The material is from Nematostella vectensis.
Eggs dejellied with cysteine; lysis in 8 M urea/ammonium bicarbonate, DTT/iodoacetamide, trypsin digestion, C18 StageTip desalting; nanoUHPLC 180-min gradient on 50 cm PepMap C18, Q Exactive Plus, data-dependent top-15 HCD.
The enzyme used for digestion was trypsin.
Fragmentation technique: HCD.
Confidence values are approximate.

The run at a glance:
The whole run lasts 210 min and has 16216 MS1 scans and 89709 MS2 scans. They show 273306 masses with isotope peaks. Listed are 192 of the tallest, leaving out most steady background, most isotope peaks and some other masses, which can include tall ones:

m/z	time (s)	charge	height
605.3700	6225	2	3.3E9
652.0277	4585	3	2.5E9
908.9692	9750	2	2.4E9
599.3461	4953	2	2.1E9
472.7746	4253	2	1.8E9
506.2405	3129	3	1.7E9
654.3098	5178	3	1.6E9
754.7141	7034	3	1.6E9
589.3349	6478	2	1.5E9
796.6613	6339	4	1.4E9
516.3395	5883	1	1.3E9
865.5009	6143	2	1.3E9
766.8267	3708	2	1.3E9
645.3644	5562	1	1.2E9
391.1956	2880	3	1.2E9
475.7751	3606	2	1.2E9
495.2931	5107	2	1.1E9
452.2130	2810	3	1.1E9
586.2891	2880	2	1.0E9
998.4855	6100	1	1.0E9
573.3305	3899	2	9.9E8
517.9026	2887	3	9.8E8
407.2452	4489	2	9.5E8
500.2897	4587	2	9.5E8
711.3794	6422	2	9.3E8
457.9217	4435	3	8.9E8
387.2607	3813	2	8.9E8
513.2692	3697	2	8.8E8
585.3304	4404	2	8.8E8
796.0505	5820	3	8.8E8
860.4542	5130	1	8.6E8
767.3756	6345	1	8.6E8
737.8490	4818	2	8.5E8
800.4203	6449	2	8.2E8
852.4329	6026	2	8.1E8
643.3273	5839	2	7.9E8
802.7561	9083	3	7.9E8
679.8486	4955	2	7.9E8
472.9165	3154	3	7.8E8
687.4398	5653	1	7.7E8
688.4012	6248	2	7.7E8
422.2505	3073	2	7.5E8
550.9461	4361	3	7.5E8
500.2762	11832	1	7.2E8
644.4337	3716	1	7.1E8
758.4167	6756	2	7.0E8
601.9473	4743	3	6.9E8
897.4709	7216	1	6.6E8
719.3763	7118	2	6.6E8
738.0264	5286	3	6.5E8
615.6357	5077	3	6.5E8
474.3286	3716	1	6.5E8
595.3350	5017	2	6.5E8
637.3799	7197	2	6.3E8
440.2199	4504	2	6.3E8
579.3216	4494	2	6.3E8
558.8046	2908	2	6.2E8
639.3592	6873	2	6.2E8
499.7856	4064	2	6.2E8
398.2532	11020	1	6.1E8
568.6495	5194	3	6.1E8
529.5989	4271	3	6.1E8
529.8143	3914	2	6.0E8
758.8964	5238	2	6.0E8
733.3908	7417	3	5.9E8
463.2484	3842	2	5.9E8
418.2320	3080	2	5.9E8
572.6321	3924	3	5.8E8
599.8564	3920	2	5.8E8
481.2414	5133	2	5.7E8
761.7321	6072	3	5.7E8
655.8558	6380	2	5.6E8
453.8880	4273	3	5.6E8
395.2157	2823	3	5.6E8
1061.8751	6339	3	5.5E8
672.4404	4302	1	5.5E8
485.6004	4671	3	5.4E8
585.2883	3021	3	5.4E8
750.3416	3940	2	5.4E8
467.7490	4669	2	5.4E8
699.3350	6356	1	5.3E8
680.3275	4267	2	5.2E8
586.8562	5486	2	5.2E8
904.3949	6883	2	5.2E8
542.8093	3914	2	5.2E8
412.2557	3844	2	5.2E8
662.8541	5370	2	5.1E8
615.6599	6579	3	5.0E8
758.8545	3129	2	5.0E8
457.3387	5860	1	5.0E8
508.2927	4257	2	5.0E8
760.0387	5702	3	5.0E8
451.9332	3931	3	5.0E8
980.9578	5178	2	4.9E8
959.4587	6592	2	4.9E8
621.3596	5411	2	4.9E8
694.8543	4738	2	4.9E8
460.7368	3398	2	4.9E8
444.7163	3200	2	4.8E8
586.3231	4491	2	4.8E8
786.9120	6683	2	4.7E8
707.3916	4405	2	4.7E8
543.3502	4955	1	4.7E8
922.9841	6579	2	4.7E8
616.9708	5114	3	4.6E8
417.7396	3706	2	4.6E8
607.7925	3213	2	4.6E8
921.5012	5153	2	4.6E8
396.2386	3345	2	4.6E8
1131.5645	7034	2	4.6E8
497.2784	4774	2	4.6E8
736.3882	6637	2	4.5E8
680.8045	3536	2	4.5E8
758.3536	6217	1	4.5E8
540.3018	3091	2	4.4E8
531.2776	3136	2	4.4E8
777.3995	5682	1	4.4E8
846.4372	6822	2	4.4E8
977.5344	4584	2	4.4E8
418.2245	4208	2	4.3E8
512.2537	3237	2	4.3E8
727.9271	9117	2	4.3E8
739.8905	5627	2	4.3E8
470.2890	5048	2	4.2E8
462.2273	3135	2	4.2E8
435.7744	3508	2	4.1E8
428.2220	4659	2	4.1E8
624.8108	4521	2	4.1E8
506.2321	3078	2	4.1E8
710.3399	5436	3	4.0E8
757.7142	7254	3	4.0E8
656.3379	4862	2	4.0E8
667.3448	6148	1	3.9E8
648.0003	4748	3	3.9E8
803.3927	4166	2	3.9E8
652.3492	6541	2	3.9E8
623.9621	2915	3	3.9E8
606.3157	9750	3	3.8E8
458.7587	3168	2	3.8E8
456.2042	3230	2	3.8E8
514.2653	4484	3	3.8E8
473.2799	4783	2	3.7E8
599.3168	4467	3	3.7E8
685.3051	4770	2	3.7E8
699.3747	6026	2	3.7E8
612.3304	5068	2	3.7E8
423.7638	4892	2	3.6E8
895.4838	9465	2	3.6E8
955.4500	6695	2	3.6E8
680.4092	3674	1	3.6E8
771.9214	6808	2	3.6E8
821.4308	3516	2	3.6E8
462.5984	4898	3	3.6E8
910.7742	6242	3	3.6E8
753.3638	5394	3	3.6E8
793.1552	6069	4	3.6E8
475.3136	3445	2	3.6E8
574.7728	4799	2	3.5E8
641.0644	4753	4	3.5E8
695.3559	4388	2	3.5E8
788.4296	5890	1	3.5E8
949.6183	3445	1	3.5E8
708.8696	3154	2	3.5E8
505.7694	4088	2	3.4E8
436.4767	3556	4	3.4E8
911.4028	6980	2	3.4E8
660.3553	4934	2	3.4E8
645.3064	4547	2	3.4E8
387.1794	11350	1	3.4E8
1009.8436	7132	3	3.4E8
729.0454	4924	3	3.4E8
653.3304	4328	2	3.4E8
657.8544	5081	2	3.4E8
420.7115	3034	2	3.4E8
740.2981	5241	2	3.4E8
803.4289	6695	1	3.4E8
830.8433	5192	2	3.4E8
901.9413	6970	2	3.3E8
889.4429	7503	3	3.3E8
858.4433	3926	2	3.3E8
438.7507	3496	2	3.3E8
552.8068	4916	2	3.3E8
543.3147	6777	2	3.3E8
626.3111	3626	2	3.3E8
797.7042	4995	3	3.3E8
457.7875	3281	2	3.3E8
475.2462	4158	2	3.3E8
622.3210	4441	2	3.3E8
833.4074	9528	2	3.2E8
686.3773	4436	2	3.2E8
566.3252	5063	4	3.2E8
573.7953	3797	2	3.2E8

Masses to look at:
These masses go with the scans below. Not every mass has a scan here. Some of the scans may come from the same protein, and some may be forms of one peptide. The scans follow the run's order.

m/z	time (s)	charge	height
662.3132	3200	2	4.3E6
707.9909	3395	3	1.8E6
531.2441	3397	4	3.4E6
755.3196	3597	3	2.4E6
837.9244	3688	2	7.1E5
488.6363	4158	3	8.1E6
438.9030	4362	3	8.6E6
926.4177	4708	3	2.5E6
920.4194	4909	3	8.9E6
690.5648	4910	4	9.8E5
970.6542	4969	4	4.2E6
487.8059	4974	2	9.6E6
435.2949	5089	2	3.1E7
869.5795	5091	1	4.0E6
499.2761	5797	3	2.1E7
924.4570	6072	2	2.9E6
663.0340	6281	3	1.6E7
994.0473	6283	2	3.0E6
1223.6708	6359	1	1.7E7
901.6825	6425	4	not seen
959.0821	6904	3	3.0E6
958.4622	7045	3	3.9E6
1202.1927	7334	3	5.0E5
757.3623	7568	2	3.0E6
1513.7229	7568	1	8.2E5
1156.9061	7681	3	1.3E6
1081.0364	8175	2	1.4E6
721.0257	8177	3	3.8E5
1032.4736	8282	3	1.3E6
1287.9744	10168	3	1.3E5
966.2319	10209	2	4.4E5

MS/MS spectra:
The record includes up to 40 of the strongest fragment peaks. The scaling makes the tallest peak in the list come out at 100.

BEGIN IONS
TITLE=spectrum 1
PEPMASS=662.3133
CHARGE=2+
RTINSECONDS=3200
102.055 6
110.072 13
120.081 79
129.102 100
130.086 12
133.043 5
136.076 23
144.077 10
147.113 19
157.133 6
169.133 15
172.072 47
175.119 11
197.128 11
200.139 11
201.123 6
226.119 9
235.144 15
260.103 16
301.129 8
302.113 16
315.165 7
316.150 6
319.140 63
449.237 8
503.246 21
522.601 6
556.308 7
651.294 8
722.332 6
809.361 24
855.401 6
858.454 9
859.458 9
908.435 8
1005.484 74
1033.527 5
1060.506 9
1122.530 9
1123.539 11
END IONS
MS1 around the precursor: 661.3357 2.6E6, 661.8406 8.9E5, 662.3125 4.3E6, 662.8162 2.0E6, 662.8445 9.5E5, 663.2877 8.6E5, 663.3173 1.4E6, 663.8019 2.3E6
Interpreted peaks: 120.081 (F immonium) | 129.102 (y1-H2O) | 130.086 (y1-NH3) | 144.077 (a2) | 147.113 (y1) | 169.133 (internal PV-CO) | 172.072 (b2) | 197.128 (internal PV) | 301.129 (b3-H2O) | 302.113 (b3-NH3) | 319.140 (b3) | 449.237 (y4) | 503.246 (y10^2) | 651.294 (y6) | 722.332 (y7) | 809.361 (y8) | 908.435 (y9) | 1005.484 (y10)
What it could be:
- NGFPVSASDTSNK (confidence 0.99)
From: MACPF domain-containing protein (NEMVEDRAFT_v1g196264, A7RF42)

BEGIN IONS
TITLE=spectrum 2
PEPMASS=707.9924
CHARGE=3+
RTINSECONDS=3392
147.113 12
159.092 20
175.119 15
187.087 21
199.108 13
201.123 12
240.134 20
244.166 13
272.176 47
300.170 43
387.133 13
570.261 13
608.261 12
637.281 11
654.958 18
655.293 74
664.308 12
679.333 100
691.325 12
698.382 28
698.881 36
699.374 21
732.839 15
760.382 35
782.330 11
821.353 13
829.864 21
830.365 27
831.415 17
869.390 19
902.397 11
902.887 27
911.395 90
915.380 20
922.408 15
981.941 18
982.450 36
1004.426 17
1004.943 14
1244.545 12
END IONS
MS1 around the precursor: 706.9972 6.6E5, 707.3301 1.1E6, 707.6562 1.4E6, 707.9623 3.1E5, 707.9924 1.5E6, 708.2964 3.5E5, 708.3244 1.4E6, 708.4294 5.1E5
Interpreted peaks: 147.113 (y1) | 159.092 (W immonium) | 201.123 (internal LS) | 272.176 (a2) | 300.170 (b2) | 570.261 (y5) | 821.353 (y15-NH3^2) | 829.864 (y15^2) | 830.365 (y15^2 13C) | 902.397 (y16-H2O^2) | 902.887 (y16-NH3^2) | 911.395 (y16^2) | 915.380 (y8) | 1004.426 (y17^2) | 1244.545 (y11)
What it could be:
- IWYGEDLSNKTEDDNHGK via the M+1 peak (confidence 0.90)
From: MACPF domain-containing protein (NEMVEDRAFT_v1g196264, A7RF42)

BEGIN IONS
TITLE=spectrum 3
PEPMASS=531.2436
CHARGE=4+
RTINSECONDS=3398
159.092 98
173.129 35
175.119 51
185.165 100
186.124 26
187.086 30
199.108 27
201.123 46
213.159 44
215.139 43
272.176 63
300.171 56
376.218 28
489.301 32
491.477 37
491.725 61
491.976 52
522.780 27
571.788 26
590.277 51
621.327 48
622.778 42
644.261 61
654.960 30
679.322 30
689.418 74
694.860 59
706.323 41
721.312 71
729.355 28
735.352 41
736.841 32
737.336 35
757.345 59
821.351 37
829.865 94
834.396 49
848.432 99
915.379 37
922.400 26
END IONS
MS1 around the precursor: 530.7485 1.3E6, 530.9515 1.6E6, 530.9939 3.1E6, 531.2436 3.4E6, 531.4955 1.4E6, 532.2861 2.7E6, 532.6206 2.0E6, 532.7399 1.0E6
Interpreted peaks: 159.092 (W immonium) | 186.124 (y2-H2O) | 272.176 (a2) | 300.171 (b2) | 622.778 (y11^2) | 679.322 (y12^2) | 736.841 (y13^2) | 737.336 (y13^2 13C) | 821.351 (y15-NH3^2) | 829.865 (y15^2) | 915.379 (y8)
What it could be:
- IWYGEDLSNKTEDDNHGK via the M+1 peak (confidence 0.90)
From: MACPF domain-containing protein (NEMVEDRAFT_v1g196264, A7RF42)

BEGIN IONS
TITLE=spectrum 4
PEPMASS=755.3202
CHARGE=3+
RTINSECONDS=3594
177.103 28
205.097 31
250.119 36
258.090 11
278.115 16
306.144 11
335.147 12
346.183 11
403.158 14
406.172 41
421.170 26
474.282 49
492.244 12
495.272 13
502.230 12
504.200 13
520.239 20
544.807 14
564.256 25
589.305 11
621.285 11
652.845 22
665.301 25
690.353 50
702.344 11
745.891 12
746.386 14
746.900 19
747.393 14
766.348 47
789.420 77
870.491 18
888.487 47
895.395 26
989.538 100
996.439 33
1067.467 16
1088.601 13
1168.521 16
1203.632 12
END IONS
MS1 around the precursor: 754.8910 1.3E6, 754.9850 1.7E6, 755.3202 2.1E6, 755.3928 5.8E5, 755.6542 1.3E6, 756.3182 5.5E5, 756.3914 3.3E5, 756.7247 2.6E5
Interpreted peaks: 250.119 (a2) | 278.115 (b2) | 335.147 (y2) | 406.172 (b3) | 564.256 (y4) | 665.301 (y5) | 766.348 (y6) | 895.395 (y7) | 996.439 (y8) | 1067.467 (y9) | 1168.521 (y10)
What it could be:
- NYQPGDPC(cam)YTATETTTQC(cam)R via the M+1 peak (confidence 0.99)
From: MACPF domain-containing protein (NEMVEDRAFT_v1g196264, A7RF42)

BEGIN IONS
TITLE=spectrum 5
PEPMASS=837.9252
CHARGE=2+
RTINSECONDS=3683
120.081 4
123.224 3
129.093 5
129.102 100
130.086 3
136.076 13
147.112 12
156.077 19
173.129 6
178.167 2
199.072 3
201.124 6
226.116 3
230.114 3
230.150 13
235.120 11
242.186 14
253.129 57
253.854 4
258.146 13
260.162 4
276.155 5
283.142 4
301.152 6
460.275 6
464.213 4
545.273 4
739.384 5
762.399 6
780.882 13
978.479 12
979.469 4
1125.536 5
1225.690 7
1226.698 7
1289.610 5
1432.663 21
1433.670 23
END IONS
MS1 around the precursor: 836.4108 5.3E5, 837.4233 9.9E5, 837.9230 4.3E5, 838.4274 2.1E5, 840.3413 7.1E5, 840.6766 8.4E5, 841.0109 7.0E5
Interpreted peaks: 120.081 (F immonium) | 129.102 (y1-H2O) | 130.086 (y1-NH3) | 136.076 (Y immonium) | 147.112 (y1) | 242.186 (b2) | 258.146 (y2-H2O) | 276.155 (y2) | 460.275 (y4) | 762.399 (y7) | 780.882 (y14^2) | 978.479 (y9) | 1125.536 (y10) | 1432.663 (y13) | 1433.670 (y13 13C)
What it could be:
- LKGSYFTDSSQALEK via the M+1 peak (confidence 0.99)
From: MACPF domain-containing protein (NEMVEDRAFT_v1g196264, A7RF42)

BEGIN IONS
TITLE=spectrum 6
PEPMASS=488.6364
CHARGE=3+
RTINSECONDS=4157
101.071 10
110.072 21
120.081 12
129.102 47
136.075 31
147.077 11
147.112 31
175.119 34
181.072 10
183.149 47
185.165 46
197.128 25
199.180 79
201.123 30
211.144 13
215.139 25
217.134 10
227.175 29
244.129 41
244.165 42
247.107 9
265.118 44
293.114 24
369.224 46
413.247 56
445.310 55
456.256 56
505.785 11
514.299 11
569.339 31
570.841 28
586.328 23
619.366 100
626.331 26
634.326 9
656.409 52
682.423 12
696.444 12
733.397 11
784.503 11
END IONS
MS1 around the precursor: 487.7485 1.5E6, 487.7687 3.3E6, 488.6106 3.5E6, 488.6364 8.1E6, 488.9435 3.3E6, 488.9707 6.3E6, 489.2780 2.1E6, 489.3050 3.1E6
Interpreted peaks: 101.071 (Q immonium) | 175.119 (y1) | 199.180 (a2) | 227.175 (b2) | 413.247 (y11^3) | 505.785 (y9-NH3^2) | 514.299 (y9^2) | 570.841 (y10^2) | 619.366 (y11^2) | 656.409 (y6) | 784.503 (y7)
What it could be:
- ILPLQDKPLATVR (confidence 0.99)
From: MACPF domain-containing protein (NEMVEDRAFT_v1g196264, A7RF42)

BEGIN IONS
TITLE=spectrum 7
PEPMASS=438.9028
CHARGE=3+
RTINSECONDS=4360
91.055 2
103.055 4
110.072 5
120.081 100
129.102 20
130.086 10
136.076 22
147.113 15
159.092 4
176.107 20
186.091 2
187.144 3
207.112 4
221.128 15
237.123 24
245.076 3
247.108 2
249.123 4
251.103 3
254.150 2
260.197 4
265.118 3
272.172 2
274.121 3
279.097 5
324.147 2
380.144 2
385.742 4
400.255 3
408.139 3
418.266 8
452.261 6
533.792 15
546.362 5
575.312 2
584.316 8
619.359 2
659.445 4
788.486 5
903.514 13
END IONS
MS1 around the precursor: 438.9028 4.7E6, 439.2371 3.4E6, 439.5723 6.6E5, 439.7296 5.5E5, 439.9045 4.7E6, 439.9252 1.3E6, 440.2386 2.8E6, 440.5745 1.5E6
Interpreted peaks: 120.081 (F immonium) | 129.102 (y1-H2O) | 130.086 (y1-NH3) | 136.076 (Y immonium) | 147.113 (y1) | 221.128 (a2) | 237.123 (internal TY-CO) | 245.076 (internal DE) | 247.108 (internal TY-H2O) | 249.123 (b2) | 251.103 (internal YD-CO) | 260.197 (y2) | 265.118 (internal TY) | 279.097 (internal YD) | 380.144 (internal TYD) | 385.742 (y7-H2O^2) | 400.255 (y4-H2O) | 408.139 (internal YDE) | 418.266 (y4) | 452.261 (y8^2) | 533.792 (y9^2) | 546.362 (y5) | 575.312 (y10-H2O^2) | 584.316 (y10^2) | 659.445 (y6) | 788.486 (y7) | 903.514 (y8)
What it could be:
- FTYDELKGTLK (confidence 0.99)
From: MACPF domain-containing protein (NEMVEDRAFT_v1g196264, A7RF42)

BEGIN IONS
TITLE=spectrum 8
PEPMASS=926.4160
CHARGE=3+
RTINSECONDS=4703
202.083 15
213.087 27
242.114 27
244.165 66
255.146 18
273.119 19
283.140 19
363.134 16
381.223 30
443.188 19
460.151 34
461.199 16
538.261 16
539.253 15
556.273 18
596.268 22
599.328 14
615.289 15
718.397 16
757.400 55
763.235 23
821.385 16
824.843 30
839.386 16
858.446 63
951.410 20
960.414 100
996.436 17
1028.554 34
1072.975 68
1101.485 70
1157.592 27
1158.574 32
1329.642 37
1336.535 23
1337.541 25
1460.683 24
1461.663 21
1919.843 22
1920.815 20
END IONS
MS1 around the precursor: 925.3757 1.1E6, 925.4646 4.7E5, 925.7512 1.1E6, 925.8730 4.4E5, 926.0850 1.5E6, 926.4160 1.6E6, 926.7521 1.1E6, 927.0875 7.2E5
Interpreted peaks: 202.083 (internal NS) | 242.114 (b3-H2O) | 244.165 (y2) | 273.119 (internal SAN) | 283.140 (internal GPGA) | 381.223 (y3) | 443.188 (b5-H2O) | 460.151 (internal P(ox)GC(cam)E) | 461.199 (b5) | 556.273 (b6-H2O) | 599.328 (y5) | 757.400 (y7) | 839.386 (b10-NH3) | 858.446 (y8) | 951.410 (y18-H2O^2) | 960.414 (y18^2) | 1028.554 (y10) | 1072.975 (y21^2) | 1101.485 (y22^2) | 1157.592 (y11) | 1329.642 (y13) | 1460.683 (y14) | 1919.843 (y18)
What it could be:
- TSANSLGPGAP(ox)GC(cam)EMGDEGLTGTFAHPK via the M+2 peak (confidence 0.90)
From: MACPF domain-containing protein (NEMVEDRAFT_v1g196264, A7RF42)

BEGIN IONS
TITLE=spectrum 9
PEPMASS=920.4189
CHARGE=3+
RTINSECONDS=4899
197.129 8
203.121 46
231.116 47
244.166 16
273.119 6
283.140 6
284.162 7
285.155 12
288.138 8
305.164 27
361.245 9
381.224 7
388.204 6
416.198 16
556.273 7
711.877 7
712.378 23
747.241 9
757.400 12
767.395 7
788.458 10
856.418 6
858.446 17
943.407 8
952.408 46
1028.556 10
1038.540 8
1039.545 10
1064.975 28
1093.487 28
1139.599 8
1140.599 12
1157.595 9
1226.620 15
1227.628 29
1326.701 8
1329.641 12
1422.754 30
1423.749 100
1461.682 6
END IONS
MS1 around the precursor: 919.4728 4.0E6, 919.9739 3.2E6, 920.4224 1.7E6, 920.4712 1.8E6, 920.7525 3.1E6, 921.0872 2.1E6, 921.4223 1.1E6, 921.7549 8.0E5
Interpreted peaks: 244.166 (y2) | 273.119 (internal SAN) | 283.140 (internal GPGA) | 381.224 (y3) | 556.273 (b6-H2O) | 757.400 (y7) | 856.418 (b10) | 858.446 (y8) | 943.407 (y18-H2O^2) | 1028.556 (y10) | 1064.975 (y21^2) | 1093.487 (y22^2) | 1157.595 (y11) | 1329.641 (y13)
What it could be:
- TSANSLGPGAPGC(cam)EMGDEGLTGTFAHPK (confidence 0.90)
From: MACPF domain-containing protein (NEMVEDRAFT_v1g196264, A7RF42)

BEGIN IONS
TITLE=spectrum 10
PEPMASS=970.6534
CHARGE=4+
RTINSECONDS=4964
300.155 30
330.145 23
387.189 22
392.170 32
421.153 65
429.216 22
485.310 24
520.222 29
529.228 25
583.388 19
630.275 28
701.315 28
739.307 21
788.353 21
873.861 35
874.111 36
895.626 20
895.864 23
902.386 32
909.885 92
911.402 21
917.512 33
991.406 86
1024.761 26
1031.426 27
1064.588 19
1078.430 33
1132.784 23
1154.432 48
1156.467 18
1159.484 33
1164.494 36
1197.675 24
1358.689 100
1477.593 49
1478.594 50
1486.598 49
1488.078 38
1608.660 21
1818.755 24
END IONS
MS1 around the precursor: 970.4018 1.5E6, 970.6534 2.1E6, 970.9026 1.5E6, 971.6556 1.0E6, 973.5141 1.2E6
Interpreted peaks: 300.155 (b3) | 387.189 (b4) | 392.170 (y3) | 421.153 (internal PYC(cam)) | 520.222 (internal PYC(cam)V) | 529.228 (y4) | 630.275 (y5) | 701.315 (y6) | 739.307 (y13^2) | 788.353 (y7) | 902.386 (y8) | 909.885 (y16^2) | 991.406 (y25^3) | 1031.426 (y9) | 1159.484 (y10) | 1164.494 (y29^3) | 1477.593 (y13) | 1478.594 (y13 13C) | 1486.598 (y25^2) | 1608.660 (y14) | 1818.755 (y16)
What it could be:
- GIESPYC(cam)VPNQC(cam)HELC(cam)DPLMGC(cam)TQENSATHC(cam)GR via the M+2 peak (confidence 0.85)
From: MACPF domain-containing protein (NEMVEDRAFT_v1g196264, A7RF42)

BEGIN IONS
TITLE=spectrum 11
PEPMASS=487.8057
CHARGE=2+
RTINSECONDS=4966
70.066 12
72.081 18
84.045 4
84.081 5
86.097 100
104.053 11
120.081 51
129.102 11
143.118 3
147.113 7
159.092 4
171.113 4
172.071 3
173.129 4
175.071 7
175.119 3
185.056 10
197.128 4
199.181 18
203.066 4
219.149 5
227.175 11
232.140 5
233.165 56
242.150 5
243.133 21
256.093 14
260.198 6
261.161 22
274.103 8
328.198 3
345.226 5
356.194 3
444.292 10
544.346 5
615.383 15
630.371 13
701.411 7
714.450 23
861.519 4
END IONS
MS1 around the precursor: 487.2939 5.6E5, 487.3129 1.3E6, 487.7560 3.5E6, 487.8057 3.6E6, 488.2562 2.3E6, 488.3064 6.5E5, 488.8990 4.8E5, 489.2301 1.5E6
Interpreted peaks: nothing assigned
What it could be: not identified

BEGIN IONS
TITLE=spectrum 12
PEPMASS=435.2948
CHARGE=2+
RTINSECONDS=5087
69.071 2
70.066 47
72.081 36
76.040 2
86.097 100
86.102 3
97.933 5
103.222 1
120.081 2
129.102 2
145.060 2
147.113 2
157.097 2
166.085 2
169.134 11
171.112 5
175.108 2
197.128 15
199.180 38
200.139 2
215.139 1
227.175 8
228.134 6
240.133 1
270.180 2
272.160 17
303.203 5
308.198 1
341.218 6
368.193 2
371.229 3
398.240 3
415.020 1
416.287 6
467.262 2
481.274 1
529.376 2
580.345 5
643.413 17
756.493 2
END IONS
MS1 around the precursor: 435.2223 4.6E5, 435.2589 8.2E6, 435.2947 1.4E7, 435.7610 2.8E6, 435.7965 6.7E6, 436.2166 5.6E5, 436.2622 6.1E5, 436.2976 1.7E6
Interpreted peaks: 72.081 (V immonium) | 86.097 (L/I immonium) | 129.102 (y1-H2O) | 147.113 (y1) | 157.097 (internal GV) | 171.112 (internal LG) | 199.180 (a2) | 200.139 (internal IN-CO) | 227.175 (b2) | 228.134 (internal IN) | 270.180 (internal LGV) | 303.203 (y3) | 341.218 (b3) | 398.240 (internal NILG) | 416.287 (y4) | 643.413 (y6) | 756.493 (y7)
What it could be:
- IINILGVK (confidence 0.99)
From: MACPF domain-containing protein (NEMVEDRAFT_v1g196264, A7RF42)

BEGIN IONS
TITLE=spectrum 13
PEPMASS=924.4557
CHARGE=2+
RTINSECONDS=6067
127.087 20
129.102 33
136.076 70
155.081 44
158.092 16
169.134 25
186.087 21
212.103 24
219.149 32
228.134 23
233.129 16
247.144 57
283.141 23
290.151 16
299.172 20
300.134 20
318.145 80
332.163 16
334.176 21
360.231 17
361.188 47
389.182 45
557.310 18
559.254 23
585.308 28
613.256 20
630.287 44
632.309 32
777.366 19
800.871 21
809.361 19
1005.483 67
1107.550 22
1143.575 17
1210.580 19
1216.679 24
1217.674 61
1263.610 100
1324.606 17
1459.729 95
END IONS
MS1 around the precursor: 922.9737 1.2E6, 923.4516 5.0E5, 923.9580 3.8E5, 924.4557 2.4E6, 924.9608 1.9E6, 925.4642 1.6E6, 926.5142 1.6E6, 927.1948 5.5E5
Interpreted peaks: 129.102 (y1-H2O) | 136.076 (Y immonium) | 219.149 (a2) | 247.144 (b2) | 360.231 (b3) | 800.871 (y15^2) | 809.361 (y8) | 1005.483 (y10) | 1107.550 (b10-H2O) | 1324.606 (y13)
What it could be:
- FVLYN(deam)GFPVSASDTSNK via the M+1 peak (confidence 0.70)
From: MACPF domain-containing protein (NEMVEDRAFT_v1g196264, A7RF42), if the peptide is right

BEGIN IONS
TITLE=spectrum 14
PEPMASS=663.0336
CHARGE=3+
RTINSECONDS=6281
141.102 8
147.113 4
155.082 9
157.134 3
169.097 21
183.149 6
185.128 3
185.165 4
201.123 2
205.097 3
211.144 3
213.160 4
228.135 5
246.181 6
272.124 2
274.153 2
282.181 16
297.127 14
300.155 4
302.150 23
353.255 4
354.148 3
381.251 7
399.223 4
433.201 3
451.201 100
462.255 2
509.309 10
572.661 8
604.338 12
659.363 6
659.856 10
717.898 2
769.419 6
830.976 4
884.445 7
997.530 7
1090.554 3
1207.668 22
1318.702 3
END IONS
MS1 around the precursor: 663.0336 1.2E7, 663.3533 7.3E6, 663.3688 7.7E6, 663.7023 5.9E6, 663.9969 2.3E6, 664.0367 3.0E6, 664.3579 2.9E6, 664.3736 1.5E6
Interpreted peaks: 147.113 (y1) | 246.181 (y2) | 272.124 (b3) | 282.181 (internal PAI) | 381.251 (internal VPAI) | 399.223 (internal IIDG) | 462.255 (y4) | 509.309 (internal PAIVQ) | 572.661 (y16^3) | 604.338 (y11^2) | 659.363 (y12-H2O^2) | 659.856 (y12-NH3^2) | 717.898 (y13^2) | 769.419 (y7) | 884.445 (y8) | 997.530 (y9) | 1207.668 (y11) | 1318.702 (y12-NH3)
What it could be:
- GDVPAIVQPIIDGHLSEVK (confidence 0.99)
From: MACPF domain-containing protein (NEMVEDRAFT_v1g196264, A7RF42)

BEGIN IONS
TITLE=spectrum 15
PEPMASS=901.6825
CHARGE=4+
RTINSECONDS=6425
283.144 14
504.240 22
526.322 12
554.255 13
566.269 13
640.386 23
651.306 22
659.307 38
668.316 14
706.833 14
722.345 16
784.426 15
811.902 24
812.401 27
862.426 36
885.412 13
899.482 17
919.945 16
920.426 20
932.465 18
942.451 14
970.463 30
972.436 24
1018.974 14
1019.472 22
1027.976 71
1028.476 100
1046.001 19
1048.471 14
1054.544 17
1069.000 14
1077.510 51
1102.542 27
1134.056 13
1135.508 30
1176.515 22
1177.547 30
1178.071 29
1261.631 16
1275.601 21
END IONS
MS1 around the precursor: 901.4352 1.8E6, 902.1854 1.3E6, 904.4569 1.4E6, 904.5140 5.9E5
Interpreted peaks: 504.240 (y5) | 651.306 (y6) | 659.307 (b13-H2O^2) | 668.316 (b13^2) | 706.833 (y12^2) | 722.345 (y7) | 811.902 (y14^2) | 812.401 (y14^2 13C) | 862.426 (y15^2) | 885.412 (y8) | 919.945 (y16^2) | 970.463 (y17^2) | 972.436 (b10) | 1018.974 (y18-H2O^2) | 1019.472 (y18-NH3^2) | 1027.976 (y18^2) | 1028.476 (y18^2 13C) | 1048.471 (y9) | 1069.000 (y19-NH3^2) | 1077.510 (y19^2) | 1134.056 (y20^2) | 1135.508 (b11) | 1275.601 (y11)
What it could be:
- SQGAQEKGDAYLSLVDTDTPLHVQYYAFGNGEK via the M+2 peak (confidence 0.99)
From: MACPF domain-containing protein (NEMVEDRAFT_v1g196264, A7RF42)

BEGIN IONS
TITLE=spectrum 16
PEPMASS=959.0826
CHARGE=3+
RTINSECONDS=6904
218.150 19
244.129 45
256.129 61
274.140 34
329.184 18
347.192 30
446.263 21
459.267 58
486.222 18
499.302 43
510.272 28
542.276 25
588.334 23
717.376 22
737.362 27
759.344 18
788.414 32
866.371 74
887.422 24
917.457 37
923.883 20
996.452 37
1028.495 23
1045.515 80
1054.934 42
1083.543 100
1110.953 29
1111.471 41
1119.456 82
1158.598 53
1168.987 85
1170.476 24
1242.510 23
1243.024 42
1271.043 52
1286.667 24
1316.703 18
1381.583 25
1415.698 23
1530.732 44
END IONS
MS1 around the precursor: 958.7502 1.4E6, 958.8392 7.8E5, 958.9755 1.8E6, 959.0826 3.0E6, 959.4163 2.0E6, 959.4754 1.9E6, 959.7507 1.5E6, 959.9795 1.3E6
Interpreted peaks: 459.267 (y4) | 737.362 (y6) | 866.371 (y14^2) | 923.883 (y15^2) | 996.452 (y8) | 1054.934 (y17^2) | 1110.953 (y18-NH3^2) | 1111.471 (y9) | 1119.456 (y18^2) | 1168.987 (y19^2) | 1242.510 (y20^2) | 1271.043 (y21^2)
What it could be:
- LGYGFVEFDDYRDADDC(cam)VYDLNGR via the M+1 peak (confidence 0.90)
From: RRM domain-containing protein (NEMVEDRAFT_v1g230980, A7SV28)

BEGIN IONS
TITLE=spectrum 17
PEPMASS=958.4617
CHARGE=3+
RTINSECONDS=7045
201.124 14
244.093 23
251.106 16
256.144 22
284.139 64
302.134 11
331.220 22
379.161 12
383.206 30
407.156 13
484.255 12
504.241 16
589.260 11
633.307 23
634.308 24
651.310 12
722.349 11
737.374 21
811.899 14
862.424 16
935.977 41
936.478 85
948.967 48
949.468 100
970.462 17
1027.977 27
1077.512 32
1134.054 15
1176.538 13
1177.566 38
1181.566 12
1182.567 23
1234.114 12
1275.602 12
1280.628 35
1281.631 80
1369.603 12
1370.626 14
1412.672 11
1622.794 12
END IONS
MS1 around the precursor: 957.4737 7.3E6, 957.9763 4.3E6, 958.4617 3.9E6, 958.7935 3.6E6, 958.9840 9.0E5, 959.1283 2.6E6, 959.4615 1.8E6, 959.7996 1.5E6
Interpreted peaks: 244.093 (b3) | 379.161 (a4) | 407.156 (b4) | 504.241 (y5) | 589.260 (b6-H2O) | 633.307 (y6-H2O) | 651.310 (y6) | 722.349 (y7) | 811.899 (y14^2) | 862.424 (y15^2) | 970.462 (y17^2) | 1027.977 (y18^2) | 1077.512 (y19^2) | 1134.054 (y20^2) | 1176.538 (y10) | 1177.566 (y21^2) | 1234.114 (y22^2) | 1275.602 (y11) | 1412.672 (y12) | 1622.794 (y14)
What it could be:
- GDAYLSLVDTDTPLHVQYYAFGNGEK (confidence 0.99)
From: MACPF domain-containing protein (NEMVEDRAFT_v1g196264, A7RF42)

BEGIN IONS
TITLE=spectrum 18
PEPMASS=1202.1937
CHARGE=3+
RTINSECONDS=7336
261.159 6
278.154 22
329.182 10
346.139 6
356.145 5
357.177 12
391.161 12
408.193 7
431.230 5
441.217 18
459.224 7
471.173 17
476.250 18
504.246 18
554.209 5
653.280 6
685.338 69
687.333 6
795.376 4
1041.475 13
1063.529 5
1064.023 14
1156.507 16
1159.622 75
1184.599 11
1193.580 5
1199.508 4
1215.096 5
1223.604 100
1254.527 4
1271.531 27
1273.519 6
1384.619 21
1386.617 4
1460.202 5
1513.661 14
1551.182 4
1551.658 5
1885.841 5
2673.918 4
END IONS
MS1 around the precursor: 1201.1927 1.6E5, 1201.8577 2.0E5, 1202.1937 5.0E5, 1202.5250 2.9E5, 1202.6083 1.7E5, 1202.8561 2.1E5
Interpreted peaks: 278.154 (y2) | 329.182 (a4) | 356.145 (internal PEE) | 357.177 (b4) | 408.193 (internal PFY) | 441.217 (y3) | 471.173 (internal PEED) | 476.250 (a5) | 504.246 (b5) | 685.338 (y5) | 1041.475 (y8) | 1156.507 (y9) | 1271.531 (y10) | 1384.619 (y11) | 1513.661 (y12)
What it could be:
- AGDLFPEEDTVGC(cam)DVNGNSLEIDDNNQPFYMK via the M+1 peak (confidence 0.70)
- AGDLFPEEDTVGC(cam)DVN(deam)GNSLEIDDNNQPFYMK (confidence 0.10)
- AGDLFPEEDTVGC(cam)DVNGN(deam)SLEIDDNNQPFYMK (confidence 0.10)
The 1 Da shift has two readings: isotope or deamidation.
From: MACPF domain-containing protein (NEMVEDRAFT_v1g196264, A7RF42)

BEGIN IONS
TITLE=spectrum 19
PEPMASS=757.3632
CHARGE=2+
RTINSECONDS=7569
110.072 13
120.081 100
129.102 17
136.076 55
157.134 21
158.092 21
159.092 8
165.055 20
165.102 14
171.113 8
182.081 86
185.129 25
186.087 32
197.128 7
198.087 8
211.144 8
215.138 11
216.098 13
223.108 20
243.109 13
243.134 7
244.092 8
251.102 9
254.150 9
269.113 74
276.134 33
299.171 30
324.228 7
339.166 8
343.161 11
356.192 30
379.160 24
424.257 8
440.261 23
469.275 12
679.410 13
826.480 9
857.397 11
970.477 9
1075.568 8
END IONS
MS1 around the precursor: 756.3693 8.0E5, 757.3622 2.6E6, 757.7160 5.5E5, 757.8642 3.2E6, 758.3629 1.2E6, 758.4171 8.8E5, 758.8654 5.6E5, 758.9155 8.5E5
Interpreted peaks: 120.081 (F immonium) | 136.076 (Y immonium) | 157.134 (internal AL-CO) | 158.092 (a2) | 171.113 (internal LG) | 182.081 (y1) | 185.129 (internal AL) | 186.087 (b2) | 198.087 (internal QS-H2O) | 215.138 (internal EL-CO) | 216.098 (internal QS) | 243.134 (internal EL) | 251.102 (y2-H2O) | 269.113 (y2) | 276.134 (internal FQ) | 299.171 (b3) | 339.166 (b4-NH3) | 343.161 (internal GLGD) | 356.192 (b4) | 379.160 (y3-H2O) | 469.275 (b5) | 857.397 (b9) | 970.477 (b10)
What it could be:
- NALGLGDSELFQSY (confidence 0.99)
From: MACPF domain-containing protein (NEMVEDRAFT_v1g196264, A7RF42)

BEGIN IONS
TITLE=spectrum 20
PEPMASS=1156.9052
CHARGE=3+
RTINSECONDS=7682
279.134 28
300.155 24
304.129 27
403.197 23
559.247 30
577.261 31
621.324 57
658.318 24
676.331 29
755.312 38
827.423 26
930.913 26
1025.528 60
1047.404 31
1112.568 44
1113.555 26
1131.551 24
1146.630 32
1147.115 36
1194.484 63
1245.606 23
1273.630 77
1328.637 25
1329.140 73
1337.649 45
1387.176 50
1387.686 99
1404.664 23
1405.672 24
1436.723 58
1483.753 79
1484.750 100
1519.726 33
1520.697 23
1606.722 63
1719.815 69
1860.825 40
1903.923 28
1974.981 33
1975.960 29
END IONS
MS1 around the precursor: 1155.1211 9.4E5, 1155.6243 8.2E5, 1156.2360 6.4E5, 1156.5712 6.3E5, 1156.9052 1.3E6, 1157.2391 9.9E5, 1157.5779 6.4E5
Interpreted peaks: 304.129 (b3-H2O) | 577.261 (b6-H2O) | 676.331 (b7-H2O) | 827.423 (y6) | 1025.528 (y8) | 1112.568 (y9) | 1273.630 (y23^2) | 1328.637 (y24-H2O^2) | 1329.140 (y24-NH3^2) | 1337.649 (y24^2) | 1387.176 (y25^2) | 1387.686 (y25^2 13C) | 1404.664 (y11) | 1405.672 (y11 13C) | 1436.723 (y26^2) | 1606.722 (y13) | 1719.815 (y14) | 1903.923 (y16) | 1974.981 (y17)
What it could be:
- FSSSSVVVQGGSQEIAAILSDEYSPTFKEEFK via the M+2 peak (confidence 0.90)
From: MACPF domain-containing protein (NEMVEDRAFT_v1g196264, A7RF42)

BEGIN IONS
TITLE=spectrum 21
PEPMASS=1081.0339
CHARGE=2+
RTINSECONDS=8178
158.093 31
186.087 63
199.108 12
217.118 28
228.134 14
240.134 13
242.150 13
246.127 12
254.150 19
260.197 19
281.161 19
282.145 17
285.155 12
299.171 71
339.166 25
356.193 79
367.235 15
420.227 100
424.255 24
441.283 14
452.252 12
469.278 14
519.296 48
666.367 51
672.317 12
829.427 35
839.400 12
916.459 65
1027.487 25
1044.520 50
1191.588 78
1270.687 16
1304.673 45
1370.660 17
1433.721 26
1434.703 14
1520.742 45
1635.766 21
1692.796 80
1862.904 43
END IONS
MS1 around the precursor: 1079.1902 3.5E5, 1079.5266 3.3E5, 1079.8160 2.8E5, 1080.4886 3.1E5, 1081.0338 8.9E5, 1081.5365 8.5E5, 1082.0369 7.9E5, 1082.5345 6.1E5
Compared with scan 19, the neutral mass is about 647.34 Da heavier. The peaks in common include scan 19's b2, b3, b4 and b5. Shifted by that mass: scan 19's y1 to 829.427 (y6 here), y2 to 916.459 (y7 here).
Interpreted peaks: 158.093 (a2) | 186.087 (b2) | 228.134 (internal GLG) | 242.150 (internal ALG) | 260.197 (y2) | 281.161 (b3-H2O) | 282.145 (b3-NH3) | 299.171 (b3) | 339.166 (b4-NH3) | 356.193 (b4) | 420.227 (y3) | 441.283 (a5) | 452.252 (b5-NH3) | 469.278 (b5) | 519.296 (y4) | 666.367 (y5) | 829.427 (y6) | 916.459 (y7) | 1027.487 (y8-NH3) | 1044.520 (y8) | 1191.588 (y9) | 1304.673 (y10) | 1433.721 (y11) | 1520.742 (y12) | 1635.766 (y13) | 1692.796 (y14) | 1862.904 (y16)
What it could be:
- NALGLGDSELFQSYFVC(cam)LK (confidence 0.99)
From: MACPF domain-containing protein (NEMVEDRAFT_v1g196264, A7RF42)

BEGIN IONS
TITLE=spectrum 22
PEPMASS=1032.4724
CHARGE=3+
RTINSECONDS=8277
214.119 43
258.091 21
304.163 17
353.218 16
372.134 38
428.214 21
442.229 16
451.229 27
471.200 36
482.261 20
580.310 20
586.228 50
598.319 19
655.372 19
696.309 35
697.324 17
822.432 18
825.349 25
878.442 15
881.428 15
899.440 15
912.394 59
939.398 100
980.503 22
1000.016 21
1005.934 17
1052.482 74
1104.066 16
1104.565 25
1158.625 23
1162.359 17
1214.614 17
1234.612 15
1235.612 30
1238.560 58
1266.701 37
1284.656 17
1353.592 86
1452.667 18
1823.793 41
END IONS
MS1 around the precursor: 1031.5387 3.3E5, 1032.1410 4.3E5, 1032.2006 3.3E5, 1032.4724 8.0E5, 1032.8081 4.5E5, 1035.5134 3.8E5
Interpreted peaks: 214.119 (internal NV) | 258.091 (internal PC(cam)) | 304.163 (y2) | 353.218 (internal PVGV) | 372.134 (internal PC(cam)N) | 442.229 (b5) | 451.229 (y3) | 471.200 (internal PC(cam)NV) | 482.261 (internal PVGVE) | 580.310 (b7-H2O) | 586.228 (internal PC(cam)NVD) | 598.319 (b7) | 696.309 (y5) | 825.349 (y6) | 881.428 (b10-H2O) | 899.440 (b10) | 912.394 (y14^2) | 939.398 (y7) | 980.503 (b11-H2O) | 1052.482 (y8) | 1238.560 (y9) | 1353.592 (y10) | 1452.667 (y11) | 1823.793 (y14)
What it could be:
- SASPVGVEATVSWPC(cam)NVDWLNENMFER via the M+1 peak (confidence 0.99)
From: MACPF domain-containing protein (NEMVEDRAFT_v1g196264, A7RF42)

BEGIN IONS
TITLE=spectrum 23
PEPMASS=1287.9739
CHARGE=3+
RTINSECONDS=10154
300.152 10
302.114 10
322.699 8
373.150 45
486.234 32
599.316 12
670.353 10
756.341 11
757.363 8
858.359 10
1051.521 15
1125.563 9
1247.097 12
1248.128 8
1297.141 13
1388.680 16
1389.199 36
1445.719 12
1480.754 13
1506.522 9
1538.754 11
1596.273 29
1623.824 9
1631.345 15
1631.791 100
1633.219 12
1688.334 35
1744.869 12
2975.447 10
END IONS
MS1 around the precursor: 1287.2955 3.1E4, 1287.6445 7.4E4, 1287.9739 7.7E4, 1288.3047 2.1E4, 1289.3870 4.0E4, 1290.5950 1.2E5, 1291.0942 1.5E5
Interpreted peaks: 300.152 (internal DAL) | 302.114 (b2) | 373.150 (b3) | 486.234 (b4) | 599.316 (b5) | 670.353 (b6) | 756.341 (y6) | 1051.521 (y18^2) | 1247.097 (y21^2) | 1388.680 (y24^2) | 1480.754 (y26^2)
What it could be:
- WDALIADDAIALVEFDMREPLTIGSTFIPHDMTR via the M+2 peak (confidence 0.90)
From: MACPF domain-containing protein (NEMVEDRAFT_v1g196264, A7RF42)

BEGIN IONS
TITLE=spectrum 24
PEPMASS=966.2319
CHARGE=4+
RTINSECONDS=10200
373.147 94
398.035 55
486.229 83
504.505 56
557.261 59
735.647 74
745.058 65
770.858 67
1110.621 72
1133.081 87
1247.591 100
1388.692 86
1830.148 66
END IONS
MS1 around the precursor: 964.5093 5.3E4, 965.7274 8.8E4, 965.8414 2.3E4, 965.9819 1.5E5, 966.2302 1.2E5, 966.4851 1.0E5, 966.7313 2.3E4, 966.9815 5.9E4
Interpreted peaks: 373.147 (b3) | 486.229 (b4) | 1388.692 (y24^2)
What it could be:
- WDALIADDAIALVEFDMREPLTIGSTFIPHDMTR via the M+2 peak (confidence 0.60)
From: MACPF domain-containing protein (NEMVEDRAFT_v1g196264, A7RF42), if the peptide is right

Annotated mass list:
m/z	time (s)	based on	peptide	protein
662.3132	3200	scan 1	NGFPVSASDTSNK	MACPF domain-containing protein (A7RF42)
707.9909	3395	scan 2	IWYGEDLSNKTEDDNHGK via the M+1 peak	MACPF domain-containing protein (A7RF42)
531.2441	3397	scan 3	IWYGEDLSNKTEDDNHGK via the M+1 peak	MACPF domain-containing protein (A7RF42)
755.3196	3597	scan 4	NYQPGDPC(cam)YTATETTTQC(cam)R via the M+1 peak	MACPF domain-containing protein (A7RF42)
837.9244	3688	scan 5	LKGSYFTDSSQALEK via the M+1 peak	MACPF domain-containing protein (A7RF42)
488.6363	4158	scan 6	ILPLQDKPLATVR	MACPF domain-containing protein (A7RF42)
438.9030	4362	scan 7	FTYDELKGTLK	MACPF domain-containing protein (A7RF42)
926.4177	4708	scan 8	TSANSLGPGAP(ox)GC(cam)EMGDEGLTGTFAHPK via the M+2 peak	MACPF domain-containing protein (A7RF42)
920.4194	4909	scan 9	TSANSLGPGAPGC(cam)EMGDEGLTGTFAHPK	MACPF domain-containing protein (A7RF42)
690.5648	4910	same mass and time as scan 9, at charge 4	TSANSLGPGAPGC(cam)EMGDEGLTGTFAHPK	MACPF domain-containing protein (A7RF42)
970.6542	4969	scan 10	GIESPYC(cam)VPNQC(cam)HELC(cam)DPLMGC(cam)TQENSATHC(cam)GR via the M+2 peak	MACPF domain-containing protein (A7RF42)
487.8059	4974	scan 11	unknown	-
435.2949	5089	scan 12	IINILGVK	MACPF domain-containing protein (A7RF42)
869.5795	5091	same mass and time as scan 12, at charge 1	IINILGVK	MACPF domain-containing protein (A7RF42)
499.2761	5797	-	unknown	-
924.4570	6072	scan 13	FVLYN(deam)GFPVSASDTSNK via the M+1 peak (uncertain)	MACPF domain-containing protein (A7RF42), if the peptide is right
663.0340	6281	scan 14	GDVPAIVQPIIDGHLSEVK	MACPF domain-containing protein (A7RF42)
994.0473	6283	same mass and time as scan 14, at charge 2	GDVPAIVQPIIDGHLSEVK	MACPF domain-containing protein (A7RF42)
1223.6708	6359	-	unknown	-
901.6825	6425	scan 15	SQGAQEKGDAYLSLVDTDTPLHVQYYAFGNGEK via the M+2 peak	MACPF domain-containing protein (A7RF42)
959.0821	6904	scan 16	LGYGFVEFDDYRDADDC(cam)VYDLNGR via the M+1 peak	RRM domain-containing protein (A7SV28)
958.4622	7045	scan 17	GDAYLSLVDTDTPLHVQYYAFGNGEK	MACPF domain-containing protein (A7RF42)
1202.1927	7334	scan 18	AGDLFPEEDTVGC(cam)DVNGNSLEIDDNNQPFYMK via the M+1 peak (uncertain)	MACPF domain-containing protein (A7RF42)
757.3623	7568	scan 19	NALGLGDSELFQSY	MACPF domain-containing protein (A7RF42)
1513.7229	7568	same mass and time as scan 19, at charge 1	NALGLGDSELFQSY	MACPF domain-containing protein (A7RF42)
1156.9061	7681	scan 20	FSSSSVVVQGGSQEIAAILSDEYSPTFKEEFK via the M+2 peak	MACPF domain-containing protein (A7RF42)
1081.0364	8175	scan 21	NALGLGDSELFQSYFVC(cam)LK	MACPF domain-containing protein (A7RF42)
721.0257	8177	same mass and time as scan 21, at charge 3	NALGLGDSELFQSYFVC(cam)LK	MACPF domain-containing protein (A7RF42)
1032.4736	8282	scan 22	SASPVGVEATVSWPC(cam)NVDWLNENMFER via the M+1 peak	MACPF domain-containing protein (A7RF42)
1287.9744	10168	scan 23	WDALIADDAIALVEFDMREPLTIGSTFIPHDMTR via the M+2 peak	MACPF domain-containing protein (A7RF42)
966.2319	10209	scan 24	WDALIADDAIALVEFDMREPLTIGSTFIPHDMTR via the M+2 peak (uncertain)	MACPF domain-containing protein (A7RF42), if the peptide is right

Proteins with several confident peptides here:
- Scans 1, 2, 3, 4, 5, 6, 7, 8, 9, 10, 12, 14, 15, 17, 18, 19, 20, 21, 22 and 23: 18 peptides of MACPF domain-containing protein (NEMVEDRAFT_v1g196264, A7RF42). These scans cover residues 42-60, 283-314, 342-373, 413-474, 496-555, 568-594, 651-669, 682-714, 743-775, 825-843 and 938-955 of its 967 residues. Scans 13 and 24 may belong here too.